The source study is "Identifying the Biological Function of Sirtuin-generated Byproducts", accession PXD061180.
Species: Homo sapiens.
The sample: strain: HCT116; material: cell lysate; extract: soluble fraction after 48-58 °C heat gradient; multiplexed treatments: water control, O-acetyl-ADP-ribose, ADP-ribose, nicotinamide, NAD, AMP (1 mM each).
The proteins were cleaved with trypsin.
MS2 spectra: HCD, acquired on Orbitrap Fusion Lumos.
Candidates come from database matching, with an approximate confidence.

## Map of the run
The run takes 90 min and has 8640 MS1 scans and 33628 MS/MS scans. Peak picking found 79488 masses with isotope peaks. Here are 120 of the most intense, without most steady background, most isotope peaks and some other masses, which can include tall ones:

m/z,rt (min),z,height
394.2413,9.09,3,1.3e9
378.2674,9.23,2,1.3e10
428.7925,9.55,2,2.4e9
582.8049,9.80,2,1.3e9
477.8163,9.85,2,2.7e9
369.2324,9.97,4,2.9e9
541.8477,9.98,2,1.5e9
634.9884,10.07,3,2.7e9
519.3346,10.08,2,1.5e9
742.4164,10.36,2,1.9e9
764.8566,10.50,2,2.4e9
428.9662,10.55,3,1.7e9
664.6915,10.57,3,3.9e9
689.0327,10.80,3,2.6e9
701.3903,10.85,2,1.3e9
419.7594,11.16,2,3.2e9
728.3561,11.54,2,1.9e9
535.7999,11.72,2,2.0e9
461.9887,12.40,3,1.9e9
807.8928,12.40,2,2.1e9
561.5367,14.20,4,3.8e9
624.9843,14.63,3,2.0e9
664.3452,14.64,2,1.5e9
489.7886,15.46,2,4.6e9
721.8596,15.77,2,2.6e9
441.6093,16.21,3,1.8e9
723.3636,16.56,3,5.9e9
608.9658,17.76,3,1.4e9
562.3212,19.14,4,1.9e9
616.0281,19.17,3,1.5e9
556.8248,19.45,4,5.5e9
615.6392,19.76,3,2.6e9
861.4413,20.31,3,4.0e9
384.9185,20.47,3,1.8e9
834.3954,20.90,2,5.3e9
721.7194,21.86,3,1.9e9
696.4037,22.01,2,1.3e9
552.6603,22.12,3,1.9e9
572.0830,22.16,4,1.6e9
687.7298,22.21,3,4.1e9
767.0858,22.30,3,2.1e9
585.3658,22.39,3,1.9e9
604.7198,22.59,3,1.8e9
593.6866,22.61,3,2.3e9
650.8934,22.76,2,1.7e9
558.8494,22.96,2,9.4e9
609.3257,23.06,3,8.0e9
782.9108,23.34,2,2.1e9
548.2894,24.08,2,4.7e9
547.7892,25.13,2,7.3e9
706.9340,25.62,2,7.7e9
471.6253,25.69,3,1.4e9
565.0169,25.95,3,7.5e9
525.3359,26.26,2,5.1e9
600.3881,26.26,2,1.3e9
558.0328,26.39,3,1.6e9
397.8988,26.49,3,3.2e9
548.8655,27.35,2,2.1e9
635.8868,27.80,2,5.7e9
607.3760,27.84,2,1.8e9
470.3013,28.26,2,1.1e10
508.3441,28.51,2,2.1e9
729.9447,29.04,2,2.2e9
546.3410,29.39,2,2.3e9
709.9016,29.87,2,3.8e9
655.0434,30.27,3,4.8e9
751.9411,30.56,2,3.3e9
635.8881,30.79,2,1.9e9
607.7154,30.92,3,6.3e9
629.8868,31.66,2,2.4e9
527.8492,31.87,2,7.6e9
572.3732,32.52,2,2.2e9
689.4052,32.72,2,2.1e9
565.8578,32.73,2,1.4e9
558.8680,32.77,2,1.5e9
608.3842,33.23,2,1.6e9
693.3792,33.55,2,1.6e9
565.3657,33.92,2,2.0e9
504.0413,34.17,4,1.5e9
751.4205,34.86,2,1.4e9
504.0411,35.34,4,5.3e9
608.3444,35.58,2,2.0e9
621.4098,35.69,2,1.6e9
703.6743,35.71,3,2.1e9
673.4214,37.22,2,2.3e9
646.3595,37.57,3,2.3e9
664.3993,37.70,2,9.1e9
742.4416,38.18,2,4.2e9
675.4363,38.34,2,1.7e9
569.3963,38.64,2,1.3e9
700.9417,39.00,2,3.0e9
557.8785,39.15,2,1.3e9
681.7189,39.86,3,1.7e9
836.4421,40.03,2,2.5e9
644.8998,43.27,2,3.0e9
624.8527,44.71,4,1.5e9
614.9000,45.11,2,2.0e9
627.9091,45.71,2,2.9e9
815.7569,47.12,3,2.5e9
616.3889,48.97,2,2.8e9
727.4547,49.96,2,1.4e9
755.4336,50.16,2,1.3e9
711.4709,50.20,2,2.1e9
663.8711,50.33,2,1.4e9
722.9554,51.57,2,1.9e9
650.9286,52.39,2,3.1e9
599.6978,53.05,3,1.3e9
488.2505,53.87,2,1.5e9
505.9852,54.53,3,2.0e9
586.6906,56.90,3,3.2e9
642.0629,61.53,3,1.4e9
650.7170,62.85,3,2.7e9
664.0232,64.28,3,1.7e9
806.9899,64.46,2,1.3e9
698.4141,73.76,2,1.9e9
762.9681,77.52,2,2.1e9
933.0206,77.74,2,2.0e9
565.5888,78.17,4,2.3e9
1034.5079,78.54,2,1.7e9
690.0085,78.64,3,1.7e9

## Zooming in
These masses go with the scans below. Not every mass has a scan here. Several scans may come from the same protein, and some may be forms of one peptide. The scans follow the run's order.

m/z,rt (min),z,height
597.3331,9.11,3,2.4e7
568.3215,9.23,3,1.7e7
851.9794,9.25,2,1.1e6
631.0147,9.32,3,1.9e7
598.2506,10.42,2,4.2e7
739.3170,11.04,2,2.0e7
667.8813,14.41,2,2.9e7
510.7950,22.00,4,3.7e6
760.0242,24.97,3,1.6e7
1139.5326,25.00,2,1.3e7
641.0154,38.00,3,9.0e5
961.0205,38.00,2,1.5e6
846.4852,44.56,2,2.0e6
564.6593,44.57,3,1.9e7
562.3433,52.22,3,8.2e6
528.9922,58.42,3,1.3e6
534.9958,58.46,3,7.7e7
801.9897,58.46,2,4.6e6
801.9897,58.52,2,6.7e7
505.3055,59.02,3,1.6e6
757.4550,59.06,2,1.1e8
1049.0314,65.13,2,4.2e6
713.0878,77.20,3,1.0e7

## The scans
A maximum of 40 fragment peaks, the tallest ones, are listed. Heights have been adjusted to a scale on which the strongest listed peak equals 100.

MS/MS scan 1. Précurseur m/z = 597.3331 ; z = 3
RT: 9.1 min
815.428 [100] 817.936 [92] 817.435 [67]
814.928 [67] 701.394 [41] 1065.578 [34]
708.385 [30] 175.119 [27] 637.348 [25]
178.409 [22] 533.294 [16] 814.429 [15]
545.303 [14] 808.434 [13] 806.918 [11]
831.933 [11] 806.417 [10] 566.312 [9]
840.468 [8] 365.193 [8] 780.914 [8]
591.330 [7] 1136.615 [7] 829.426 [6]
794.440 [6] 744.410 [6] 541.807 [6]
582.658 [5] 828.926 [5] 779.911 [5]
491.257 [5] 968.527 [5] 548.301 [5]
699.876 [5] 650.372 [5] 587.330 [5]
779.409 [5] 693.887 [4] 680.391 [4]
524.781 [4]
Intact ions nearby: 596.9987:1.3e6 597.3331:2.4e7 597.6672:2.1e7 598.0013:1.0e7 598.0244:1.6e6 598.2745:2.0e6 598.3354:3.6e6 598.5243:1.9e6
Peaks accounted for:
y(1) 175.119
y(4) 491.257
y(6) 701.394
y(9)²⁺ 541.807
y(13)²⁺ 699.876
b(3) 566.312
b(4) 637.348
b(5) 708.385
b(8)²⁺ 545.303
b(10)²⁺ 650.372
b(11)²⁺ 693.887
b(12)²⁺ 744.410
b(13)²⁺ 808.434
y(7)-NH3 840.468
y(8)-NH3 968.527
y(9)-NH3 1065.578
y(9)-NH3²⁺ 533.294
y(10)-NH3 1136.615
b(3)-H2O 548.301
a(5) 680.391
precursor-H2O³⁺ 591.330
Possible identities:
1. [TMTpro]-SSSAAPQRPISTQR: 0.99
Source protein: Microtubule-associated protein RP/EB family member 1 (MAPRE1, Q15691)

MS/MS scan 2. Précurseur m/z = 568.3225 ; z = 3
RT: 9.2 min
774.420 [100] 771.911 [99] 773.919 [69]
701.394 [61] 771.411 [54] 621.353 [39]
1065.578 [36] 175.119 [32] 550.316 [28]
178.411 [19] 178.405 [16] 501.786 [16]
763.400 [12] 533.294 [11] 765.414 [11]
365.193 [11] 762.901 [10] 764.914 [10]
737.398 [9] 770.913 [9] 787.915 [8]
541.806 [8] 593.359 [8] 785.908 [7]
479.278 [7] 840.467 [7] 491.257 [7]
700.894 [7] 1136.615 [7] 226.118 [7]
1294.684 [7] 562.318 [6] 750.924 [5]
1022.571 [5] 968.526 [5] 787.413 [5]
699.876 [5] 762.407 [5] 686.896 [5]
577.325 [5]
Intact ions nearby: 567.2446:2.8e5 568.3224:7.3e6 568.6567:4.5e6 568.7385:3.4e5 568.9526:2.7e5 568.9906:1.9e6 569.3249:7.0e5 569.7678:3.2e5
Relative to scan 1, the neutral mass is about 87.03 Da lighter. Shared peaks include scan 1's y(1), y(4), y(6) and y(9)²⁺. Moved by the same mass, divided by the ion's charge: scan 1's b(3) to 479.278 (b(2) here), b(4) to 550.316 (b(3) here), b(5) to 621.353 (b(4) here), b(8)²⁺ to 501.786 (b(7)²⁺ here), b(12)²⁺ to 700.894 (b(11)²⁺ here).
Peaks accounted for:
y(1) 175.119
y(4) 491.257
y(6) 701.394
y(9)²⁺ 541.806
y(10)²⁺ 577.325
b(2) 479.278
b(3) 550.316
b(4) 621.353
b(7)²⁺ 501.786
b(11)²⁺ 700.894
y(7)-NH3 840.467
y(8)-NH3 968.526
y(9)-NH3 1065.578
y(9)-NH3²⁺ 533.294
y(10)-NH3 1136.615
y(12)-NH3 1294.684
a(4) 593.359
precursor-H2O³⁺ 562.318
Possible identities:
1. [TMTpro]-SSAAPQRPISTQR: 0.99
Source protein: Microtubule-associated protein RP/EB family member 1 (MAPRE1, Q15691)

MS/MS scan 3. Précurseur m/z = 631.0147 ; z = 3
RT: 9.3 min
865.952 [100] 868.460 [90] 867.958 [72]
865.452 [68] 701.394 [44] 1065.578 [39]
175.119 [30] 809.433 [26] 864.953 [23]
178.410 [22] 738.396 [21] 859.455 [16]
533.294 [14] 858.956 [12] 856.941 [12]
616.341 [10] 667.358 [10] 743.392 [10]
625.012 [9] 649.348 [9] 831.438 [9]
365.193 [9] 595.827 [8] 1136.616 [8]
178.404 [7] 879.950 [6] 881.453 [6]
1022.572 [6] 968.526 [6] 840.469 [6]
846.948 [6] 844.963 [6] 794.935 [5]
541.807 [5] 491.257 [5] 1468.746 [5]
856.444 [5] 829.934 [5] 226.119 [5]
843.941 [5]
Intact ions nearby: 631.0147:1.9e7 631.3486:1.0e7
Relative to scan 1, the neutral mass is about 101.04 Da heavier. Shared peaks include that scan's y(1), y(4), y(6) and y(9)²⁺. Moved by the same mass, divided by the ion's charge: scan 1's b(3) to 667.358 (b(4) here), b(4) to 738.396 (b(5) here), b(5) to 809.433 (b(6) here), b(8)²⁺ to 595.827 (b(9)²⁺ here), b(12)²⁺ to 794.935 (b(13)²⁺ here).
Peaks accounted for:
y(1) 175.119
y(4) 491.257
y(6) 701.394
y(9)²⁺ 541.807
y(14)²⁺ 743.392
b(4) 667.358
b(5) 738.396
b(6) 809.433
b(9)²⁺ 595.827
b(13)²⁺ 794.935
b(14)²⁺ 858.956
y(7)-NH3 840.469
y(8)-NH3 968.526
y(9)-NH3 1065.578
y(9)-NH3²⁺ 533.294
y(10)-NH3 1136.616
y(14)-NH3 1468.746
b(4)-H2O 649.348
precursor-H2O³⁺ 625.012
b(14)²⁺+i 859.455
Possible identities:
1. [TMTpro]-TSSSAAPQRPISTQR: 0.99
Source protein: Microtubule-associated protein RP/EB family member 1 (MAPRE1, Q15691)

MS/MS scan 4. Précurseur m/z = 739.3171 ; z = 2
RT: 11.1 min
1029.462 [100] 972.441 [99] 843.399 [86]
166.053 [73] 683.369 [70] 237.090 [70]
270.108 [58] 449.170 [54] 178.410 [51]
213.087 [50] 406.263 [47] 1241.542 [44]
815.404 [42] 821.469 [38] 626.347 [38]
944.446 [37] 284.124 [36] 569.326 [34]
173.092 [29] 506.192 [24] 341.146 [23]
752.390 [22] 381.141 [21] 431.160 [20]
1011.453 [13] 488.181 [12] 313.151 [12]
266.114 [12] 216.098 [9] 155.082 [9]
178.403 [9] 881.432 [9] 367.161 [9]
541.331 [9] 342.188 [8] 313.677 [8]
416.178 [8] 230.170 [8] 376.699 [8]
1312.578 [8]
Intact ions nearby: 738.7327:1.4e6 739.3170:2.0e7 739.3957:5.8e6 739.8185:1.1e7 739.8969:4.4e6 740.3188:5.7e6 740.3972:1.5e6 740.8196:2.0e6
Peaks accounted for:
y(1) 166.053
y(2) 237.090
y(4) 449.170
y(5) 506.192
b(1) 406.263
b(2) 569.326
b(3) 626.347
b(4) 683.369
b(5) 843.399
b(6) 972.441
b(7) 1029.462
b(9) 1241.542
b(10) 1312.578
y(2)-CH4SO 173.092
y(4)-H2O 431.160
y(5)-H2O 488.181
b(7)-H2O 1011.453
a(2) 541.331
a(5) 815.404
a(6) 944.446
GP internal 155.082
PD internal 213.087
EGP-H2O internal 266.114
GPD internal 270.108
EGP internal 284.124
GPDA internal 341.146
Possible identities:
1. [TMTpro]-TYGGC[Carbamidomethyl]EGPDAM[Oxidation]: 0.99
Source protein: Elongin-C (ELOC, Q15369)

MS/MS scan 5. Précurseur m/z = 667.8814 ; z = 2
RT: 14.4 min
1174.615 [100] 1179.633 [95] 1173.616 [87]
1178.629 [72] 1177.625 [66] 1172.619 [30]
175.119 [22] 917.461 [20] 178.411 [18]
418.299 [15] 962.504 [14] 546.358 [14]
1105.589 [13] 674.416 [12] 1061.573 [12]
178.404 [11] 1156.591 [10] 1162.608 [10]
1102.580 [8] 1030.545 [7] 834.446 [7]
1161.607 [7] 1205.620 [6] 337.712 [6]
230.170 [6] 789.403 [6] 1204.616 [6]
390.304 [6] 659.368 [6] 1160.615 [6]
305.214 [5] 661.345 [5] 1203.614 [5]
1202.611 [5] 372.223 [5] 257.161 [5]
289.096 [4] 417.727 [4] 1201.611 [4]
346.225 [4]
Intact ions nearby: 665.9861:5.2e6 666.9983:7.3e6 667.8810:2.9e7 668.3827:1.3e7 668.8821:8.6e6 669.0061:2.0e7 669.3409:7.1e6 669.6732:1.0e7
Peaks accounted for:
y(1) 175.119
y(5) 661.345
y(6) 789.403
y(7) 917.461
b(1) 418.299
b(2) 546.358
b(3) 674.416
b(4) 834.446
b(5) 962.504
b(6) 1061.573
y(2)-NH3 257.161
a(1) 390.304
precursor-NH3²⁺ 659.368
intact tag 305.214
Possible identities:
1. [TMTpro]-LQQC[Carbamidomethyl]QVVR: 0.99
Source protein: Ribonuclease inhibitor (RNH1, P13489)

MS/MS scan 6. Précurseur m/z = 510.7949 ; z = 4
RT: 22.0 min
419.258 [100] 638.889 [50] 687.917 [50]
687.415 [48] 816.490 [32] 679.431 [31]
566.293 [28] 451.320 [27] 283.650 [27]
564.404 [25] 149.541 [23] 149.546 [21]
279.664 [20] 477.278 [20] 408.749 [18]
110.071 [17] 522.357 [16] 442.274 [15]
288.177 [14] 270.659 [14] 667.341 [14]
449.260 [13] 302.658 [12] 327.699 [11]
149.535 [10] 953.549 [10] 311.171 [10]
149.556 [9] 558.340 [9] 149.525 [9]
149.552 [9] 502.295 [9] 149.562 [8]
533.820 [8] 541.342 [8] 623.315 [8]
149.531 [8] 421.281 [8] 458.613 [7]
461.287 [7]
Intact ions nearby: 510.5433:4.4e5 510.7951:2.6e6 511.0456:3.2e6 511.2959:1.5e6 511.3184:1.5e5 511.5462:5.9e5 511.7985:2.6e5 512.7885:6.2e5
Peaks accounted for:
y(1) 451.320
y(2) 564.404
y(3) 679.431
y(4) 816.490
y(4)²⁺ 408.749
y(5) 953.549
y(5)²⁺ 477.278
y(6)²⁺ 533.820
y(8)²⁺ 638.889
y(9)²⁺ 687.415
y(9)³⁺ 458.613
b(1) 419.258
b(2) 566.293
b(3) 667.341
b(2)-CH4SO 502.295
PPLL internal 421.281
PLLH internal 461.287
PPLLH internal 558.340
immonium H 110.071
y(9)²⁺+i 687.917
Possible identities:
1. [TMTpro]-NM[Oxidation]TPPLLHHDLK[TMTpro]: 0.99
Source protein: Receptor-interacting serine/threonine-protein kinase 2 (RIPK2, O43353)

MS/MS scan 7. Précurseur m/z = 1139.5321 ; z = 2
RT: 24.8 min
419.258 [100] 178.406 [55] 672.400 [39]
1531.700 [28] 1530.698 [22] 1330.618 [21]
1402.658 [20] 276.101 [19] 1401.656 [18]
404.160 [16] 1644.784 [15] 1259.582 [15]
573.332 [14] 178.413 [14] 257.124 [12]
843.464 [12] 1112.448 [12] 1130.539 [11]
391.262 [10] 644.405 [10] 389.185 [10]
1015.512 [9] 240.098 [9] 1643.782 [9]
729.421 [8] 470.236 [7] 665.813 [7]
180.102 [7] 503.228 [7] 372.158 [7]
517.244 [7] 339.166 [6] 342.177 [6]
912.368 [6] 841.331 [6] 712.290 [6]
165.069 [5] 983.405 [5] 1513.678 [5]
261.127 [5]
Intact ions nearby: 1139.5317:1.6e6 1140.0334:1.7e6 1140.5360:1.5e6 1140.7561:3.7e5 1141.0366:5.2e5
Peaks accounted for:
b(1) 419.258
b(3) 573.332
b(4) 672.400
b(5) 729.421
b(6) 843.464
b(8) 1015.512
b(9) 1130.539
b(10) 1259.582
b(11) 1330.618
b(12) 1401.656
b(13) 1530.698
b(14) 1643.782
y(3)-H2O 342.177
y(4)-H2O 470.236
b(13)-NH3 1513.678
a(1) 391.262
a(4) 644.405
QQ internal 257.124
LM[Oxidation] internal 261.127
M[Oxidation]Q internal 276.101
LM[Oxidation]Q internal 389.185
M[Oxidation]QQ internal 404.160
M[Oxidation]QQV internal 503.228
LM[Oxidation]QQ internal 517.244
b(12)+i 1402.658
b(13)+i 1531.700
b(14)+i 1644.784
Possible identities:
1. [TMTpro]-NPGVGNGDDEAAELM[Oxidation]QQVN: 0.99
Source protein: Microtubule-associated protein RP/EB family member 1 (MAPRE1, Q15691)

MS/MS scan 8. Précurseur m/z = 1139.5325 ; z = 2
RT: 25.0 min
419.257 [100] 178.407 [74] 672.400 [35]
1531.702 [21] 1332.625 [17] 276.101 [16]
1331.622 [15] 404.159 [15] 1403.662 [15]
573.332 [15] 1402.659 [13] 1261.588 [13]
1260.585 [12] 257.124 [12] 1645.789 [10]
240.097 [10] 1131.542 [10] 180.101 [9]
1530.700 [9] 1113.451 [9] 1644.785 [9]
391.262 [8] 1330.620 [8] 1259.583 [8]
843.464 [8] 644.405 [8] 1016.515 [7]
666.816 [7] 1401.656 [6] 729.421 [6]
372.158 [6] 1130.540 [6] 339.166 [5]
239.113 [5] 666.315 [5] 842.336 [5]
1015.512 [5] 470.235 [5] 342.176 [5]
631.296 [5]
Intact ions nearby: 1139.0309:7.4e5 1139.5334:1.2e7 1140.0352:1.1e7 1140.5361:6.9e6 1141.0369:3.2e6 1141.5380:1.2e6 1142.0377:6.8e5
The same precursor as scan 7 and at about the same time. Recurring here: that scan's b(5), b(6), b(8), b(9), b(10), b(11), b(12) and b(13).
Peaks accounted for:
b(1) 419.257
b(3) 573.332
b(4) 672.400
b(5) 729.421
b(6) 843.464
b(8) 1015.512
b(9) 1130.540
b(10) 1259.583
b(11) 1330.620
b(12) 1401.656
b(13) 1530.700
y(3)-H2O 342.176
y(4)-H2O 470.235
a(1) 391.262
a(4) 644.405
M[Oxidation]QQ internal 404.159
b(10)+i 1260.585
b(10)+2i 1261.588
Possible identities:
1. [TMTpro]-NPGVGNGDDEAAELM[Oxidation]QQVN: 0.99
Source protein: Microtubule-associated protein RP/EB family member 1 (MAPRE1, Q15691)

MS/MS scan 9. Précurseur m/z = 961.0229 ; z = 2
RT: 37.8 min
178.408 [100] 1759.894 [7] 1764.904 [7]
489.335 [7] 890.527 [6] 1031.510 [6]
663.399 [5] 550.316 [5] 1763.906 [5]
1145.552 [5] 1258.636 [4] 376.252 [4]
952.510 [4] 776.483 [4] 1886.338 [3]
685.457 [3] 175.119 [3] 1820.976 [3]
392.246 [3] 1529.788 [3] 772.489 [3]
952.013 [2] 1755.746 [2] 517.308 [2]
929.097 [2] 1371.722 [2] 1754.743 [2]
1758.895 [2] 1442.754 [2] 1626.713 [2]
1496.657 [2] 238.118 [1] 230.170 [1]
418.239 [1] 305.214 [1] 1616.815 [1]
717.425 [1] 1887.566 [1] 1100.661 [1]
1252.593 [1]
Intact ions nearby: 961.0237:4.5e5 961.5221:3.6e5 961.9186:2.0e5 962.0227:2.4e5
Peaks accounted for:
y(1) 175.119
y(10) 1031.510
y(11) 1145.552
y(12) 1258.636
y(13) 1371.722
y(14) 1442.754
y(15) 1529.788
b(1) 392.246
b(3) 550.316
b(4) 663.399
b(5) 776.483
b(6) 890.527
b(8) 1100.661
precursor-H2O²⁺ 952.013
precursor-NH3²⁺ 952.510
intact tag 305.214
Possible identities:
1. [TMTpro]-SSAIINPLSTAGNSER: 0.99
Source protein: Receptor-interacting serine/threonine-protein kinase 2 (RIPK2, O43353)

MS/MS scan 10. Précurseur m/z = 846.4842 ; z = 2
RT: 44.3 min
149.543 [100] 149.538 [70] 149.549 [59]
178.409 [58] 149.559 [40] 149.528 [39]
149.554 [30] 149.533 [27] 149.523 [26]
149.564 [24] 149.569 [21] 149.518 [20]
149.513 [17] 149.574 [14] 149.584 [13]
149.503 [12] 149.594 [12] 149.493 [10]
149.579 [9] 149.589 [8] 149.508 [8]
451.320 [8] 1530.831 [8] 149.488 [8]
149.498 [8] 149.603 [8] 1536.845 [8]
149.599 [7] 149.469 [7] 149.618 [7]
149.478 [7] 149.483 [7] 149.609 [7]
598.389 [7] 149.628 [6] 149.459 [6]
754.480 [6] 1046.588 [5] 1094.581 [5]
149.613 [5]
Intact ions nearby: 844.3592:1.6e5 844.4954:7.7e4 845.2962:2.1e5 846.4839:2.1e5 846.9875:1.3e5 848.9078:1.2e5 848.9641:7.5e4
Peaks accounted for:
y(1) 451.320
y(2) 598.389
y(4) 754.480
y(6) 1046.588
b(8) 1094.581
Possible identities:
1. [TMTpro]-NGGIYEGVFK[TMTpro]: 0.90
Source protein: Ataxin-2 (ATXN2, Q99700)

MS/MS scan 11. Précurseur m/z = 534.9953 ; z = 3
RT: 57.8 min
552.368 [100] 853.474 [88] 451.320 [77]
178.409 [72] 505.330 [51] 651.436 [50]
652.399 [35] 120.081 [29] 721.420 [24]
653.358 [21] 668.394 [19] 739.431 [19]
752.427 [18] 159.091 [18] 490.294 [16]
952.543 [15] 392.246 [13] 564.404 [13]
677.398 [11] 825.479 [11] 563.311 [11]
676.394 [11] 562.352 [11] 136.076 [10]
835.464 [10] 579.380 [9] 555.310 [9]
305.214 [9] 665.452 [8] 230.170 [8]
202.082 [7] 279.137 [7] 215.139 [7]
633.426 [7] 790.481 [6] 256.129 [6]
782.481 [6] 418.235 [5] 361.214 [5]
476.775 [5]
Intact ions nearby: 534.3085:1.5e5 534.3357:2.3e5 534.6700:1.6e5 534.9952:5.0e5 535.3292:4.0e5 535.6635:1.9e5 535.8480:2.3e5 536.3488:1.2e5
Peaks accounted for:
y(1) 451.320
y(2) 552.368
y(3) 651.436
b(1) 392.246
b(2) 505.330
b(3) 652.399
b(4) 739.431
b(5) 853.474
b(6) 952.543
y(3)-H2O 633.426
b(4)-H2O 721.420
b(5)-H2O 835.464
a(5) 825.479
SN internal 202.082
immonium F 120.081
intact tag 305.214
Possible identities:
1. [TMTpro]-SLFSNVVTK[TMTpro]: 0.99
Source protein: Bifunctional purine biosynthesis protein ATIC (ATIC, P31939)

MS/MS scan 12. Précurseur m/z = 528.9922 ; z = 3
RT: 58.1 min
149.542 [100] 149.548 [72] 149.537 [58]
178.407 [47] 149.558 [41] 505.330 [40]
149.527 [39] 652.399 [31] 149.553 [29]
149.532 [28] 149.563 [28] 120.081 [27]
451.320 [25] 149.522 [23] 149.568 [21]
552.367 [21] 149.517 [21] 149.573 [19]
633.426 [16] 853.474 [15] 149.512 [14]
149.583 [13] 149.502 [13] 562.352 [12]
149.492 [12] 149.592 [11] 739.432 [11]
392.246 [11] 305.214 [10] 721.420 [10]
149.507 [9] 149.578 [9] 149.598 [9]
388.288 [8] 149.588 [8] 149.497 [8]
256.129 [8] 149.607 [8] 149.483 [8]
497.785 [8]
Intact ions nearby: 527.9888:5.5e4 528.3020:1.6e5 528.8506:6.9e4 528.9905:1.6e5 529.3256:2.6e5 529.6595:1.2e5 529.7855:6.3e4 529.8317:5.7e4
Peaks accounted for:
y(1) 451.320
y(3) 633.426
b(1) 392.246
b(2) 505.330
b(3) 652.399
b(4) 739.432
b(5) 853.474
b(4)-H2O 721.420
immonium F 120.081
intact tag 305.214
Possible identities:
1. [TMTpro]-SLFSNVVT[Dehydrated]K[TMTpro]: 0.30
Source protein: Bifunctional purine biosynthesis protein ATIC (ATIC, P31939), if the peptide is right

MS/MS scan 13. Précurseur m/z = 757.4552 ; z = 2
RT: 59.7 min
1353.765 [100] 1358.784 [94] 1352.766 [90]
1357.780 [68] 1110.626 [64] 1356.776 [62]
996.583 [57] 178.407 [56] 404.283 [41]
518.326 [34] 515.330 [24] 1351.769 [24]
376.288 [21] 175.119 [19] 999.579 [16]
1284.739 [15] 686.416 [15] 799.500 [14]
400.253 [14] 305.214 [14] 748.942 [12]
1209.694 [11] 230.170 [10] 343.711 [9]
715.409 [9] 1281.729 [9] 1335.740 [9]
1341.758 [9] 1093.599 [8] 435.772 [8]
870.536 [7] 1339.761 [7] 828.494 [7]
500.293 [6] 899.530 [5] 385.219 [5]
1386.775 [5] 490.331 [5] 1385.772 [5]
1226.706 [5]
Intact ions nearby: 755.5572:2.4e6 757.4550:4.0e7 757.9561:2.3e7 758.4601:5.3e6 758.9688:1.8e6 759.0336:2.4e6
Peaks accounted for:
y(1) 175.119
y(4) 515.330
y(6) 715.409
y(7) 828.494
y(8) 899.530
y(9) 996.583
y(10) 1110.626
b(1) 404.283
b(2) 518.326
b(4) 686.416
b(5) 799.500
b(6) 870.536
b(7) 999.579
b(9) 1226.706
y(3)-NH3 385.219
y(10)-NH3 1093.599
a(1) 376.288
a(2) 490.331
precursor-NH3²⁺ 748.942
intact tag 305.214
Possible identities:
1. [TMTpro]-VNPALAELNLR: 0.99
Source protein: Ribonuclease inhibitor (RNH1, P13489)

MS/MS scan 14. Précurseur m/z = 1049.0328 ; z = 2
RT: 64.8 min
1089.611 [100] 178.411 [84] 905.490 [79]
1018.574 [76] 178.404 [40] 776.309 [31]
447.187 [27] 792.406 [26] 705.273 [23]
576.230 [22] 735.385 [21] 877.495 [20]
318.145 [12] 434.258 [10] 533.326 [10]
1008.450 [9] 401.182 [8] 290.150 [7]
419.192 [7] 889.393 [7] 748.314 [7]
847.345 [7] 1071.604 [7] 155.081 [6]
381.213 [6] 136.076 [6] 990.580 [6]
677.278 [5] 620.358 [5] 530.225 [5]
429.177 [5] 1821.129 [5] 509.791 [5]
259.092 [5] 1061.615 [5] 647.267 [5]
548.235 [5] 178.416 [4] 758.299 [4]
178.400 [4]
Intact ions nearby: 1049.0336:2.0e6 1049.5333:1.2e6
Peaks accounted for:
y(9) 1008.450
b(1) 434.258
b(2) 533.326
b(3) 620.358
b(4) 735.385
b(5) 792.406
b(6) 905.490
b(7) 1018.574
b(8) 1089.611
b(8)-H2O 1071.604
a(6) 877.495
a(7) 990.580
a(8) 1061.615
PG internal 155.081
EE internal 259.092
PGY internal 318.145
PGYE internal 447.187
PGYEE internal 576.230
PGYEEE internal 705.273
immonium Y 136.076
Possible identities:
1. [TMTpro]-EVSDGIIAPGYEEEALT: 0.99
Source protein: Bifunctional purine biosynthesis protein ATIC (ATIC, P31939)

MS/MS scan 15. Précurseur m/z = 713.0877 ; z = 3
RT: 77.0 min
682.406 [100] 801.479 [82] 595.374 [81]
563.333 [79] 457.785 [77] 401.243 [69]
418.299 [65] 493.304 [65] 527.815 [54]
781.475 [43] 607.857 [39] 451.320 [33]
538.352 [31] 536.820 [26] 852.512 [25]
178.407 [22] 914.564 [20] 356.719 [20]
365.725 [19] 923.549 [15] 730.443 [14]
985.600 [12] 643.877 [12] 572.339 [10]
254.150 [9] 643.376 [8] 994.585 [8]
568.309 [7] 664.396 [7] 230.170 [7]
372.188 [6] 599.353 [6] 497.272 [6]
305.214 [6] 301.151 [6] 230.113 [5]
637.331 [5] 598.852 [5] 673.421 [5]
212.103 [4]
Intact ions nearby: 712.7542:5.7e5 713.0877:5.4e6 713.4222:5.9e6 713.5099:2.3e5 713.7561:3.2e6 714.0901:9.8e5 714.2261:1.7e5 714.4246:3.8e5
Peaks accounted for:
y(1) 451.320
y(2) 538.352
y(3) 595.374
y(4) 682.406
y(5) 781.475
y(6) 852.512
y(7) 923.549
y(8) 994.585
b(1) 418.299
b(4) 673.421
b(5) 730.443
b(6) 801.479
b(7) 914.564
b(8) 985.600
y(4)-H2O 664.396
TGA-H2O internal 212.103
TGA internal 230.113
ASAA internal 301.151
PGTGAL internal 497.272
intact tag 305.214
Possible identities:
1. [TMTpro]-IPGTGALASAAAAVSGSK[TMTpro]: 0.99
Source protein: Reticulon-2 (RTN2, O75298)

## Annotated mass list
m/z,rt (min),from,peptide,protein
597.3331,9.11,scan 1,[TMTpro]-SSSAAPQRPISTQR,MAPRE1
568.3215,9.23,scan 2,[TMTpro]-SSAAPQRPISTQR,MAPRE1
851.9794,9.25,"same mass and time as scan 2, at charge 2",[TMTpro]-SSAAPQRPISTQR,MAPRE1
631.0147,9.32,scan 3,[TMTpro]-TSSSAAPQRPISTQR,MAPRE1
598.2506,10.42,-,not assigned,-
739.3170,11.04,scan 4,[TMTpro]-TYGGC[Carbamidomethyl]EGPDAM[Oxidation],ELOC
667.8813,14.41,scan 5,[TMTpro]-LQQC[Carbamidomethyl]QVVR,RNH1
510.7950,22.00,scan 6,[TMTpro]-NM[Oxidation]TPPLLHHDLK[TMTpro],RIPK2
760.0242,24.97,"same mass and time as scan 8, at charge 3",[TMTpro]-NPGVGNGDDEAAELM[Oxidation]QQVN,MAPRE1
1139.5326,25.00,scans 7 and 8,[TMTpro]-NPGVGNGDDEAAELM[Oxidation]QQVN,MAPRE1
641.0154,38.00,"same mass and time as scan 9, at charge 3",[TMTpro]-SSAIINPLSTAGNSER,RIPK2
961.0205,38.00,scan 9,[TMTpro]-SSAIINPLSTAGNSER,RIPK2
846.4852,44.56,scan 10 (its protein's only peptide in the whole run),[TMTpro]-NGGIYEGVFK[TMTpro],ATXN2 (rests on one peptide)
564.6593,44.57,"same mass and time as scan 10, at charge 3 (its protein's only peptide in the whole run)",[TMTpro]-NGGIYEGVFK[TMTpro],ATXN2 (rests on one peptide)
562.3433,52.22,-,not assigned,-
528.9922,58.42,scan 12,[TMTpro]-SLFSNVVT[Dehydrated]K[TMTpro] (only a guess),"ATIC, if the peptide is right"
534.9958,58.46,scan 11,[TMTpro]-SLFSNVVTK[TMTpro],ATIC
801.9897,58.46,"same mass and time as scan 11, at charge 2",[TMTpro]-SLFSNVVTK[TMTpro],ATIC
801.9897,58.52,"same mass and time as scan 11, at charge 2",[TMTpro]-SLFSNVVTK[TMTpro],ATIC
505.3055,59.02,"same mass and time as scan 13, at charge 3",[TMTpro]-VNPALAELNLR,RNH1
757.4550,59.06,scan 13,[TMTpro]-VNPALAELNLR,RNH1
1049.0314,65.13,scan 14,[TMTpro]-EVSDGIIAPGYEEEALT,ATIC
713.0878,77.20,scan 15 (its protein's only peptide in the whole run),[TMTpro]-IPGTGALASAAAAVSGSK[TMTpro],RTN2 (rests on one peptide)

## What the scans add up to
- Scans 1, 2, 3, 7 and 8: 4 peptides of Microtubule-associated protein RP/EB family member 1 (MAPRE1, Q15691). These scans cover residues 154-168 and 183-201 of its 268 residues.
- Scans 5 and 13: 2 peptides of Ribonuclease inhibitor (RNH1, P13489). These scans cover residues 27-34 and 54-64 of its 461 residues.
- Scans 6 and 9: 2 peptides of Receptor-interacting serine/threonine-protein kinase 2 (RIPK2, O43353). These scans cover residues 137-148 and 415-430 of its 540 residues.
- Scans 11 and 14: 2 peptides of Bifunctional purine biosynthesis protein ATIC (ATIC, P31939). These scans cover residues 336-352 and 398-406 of its 592 residues. Scan 12 may belong here too.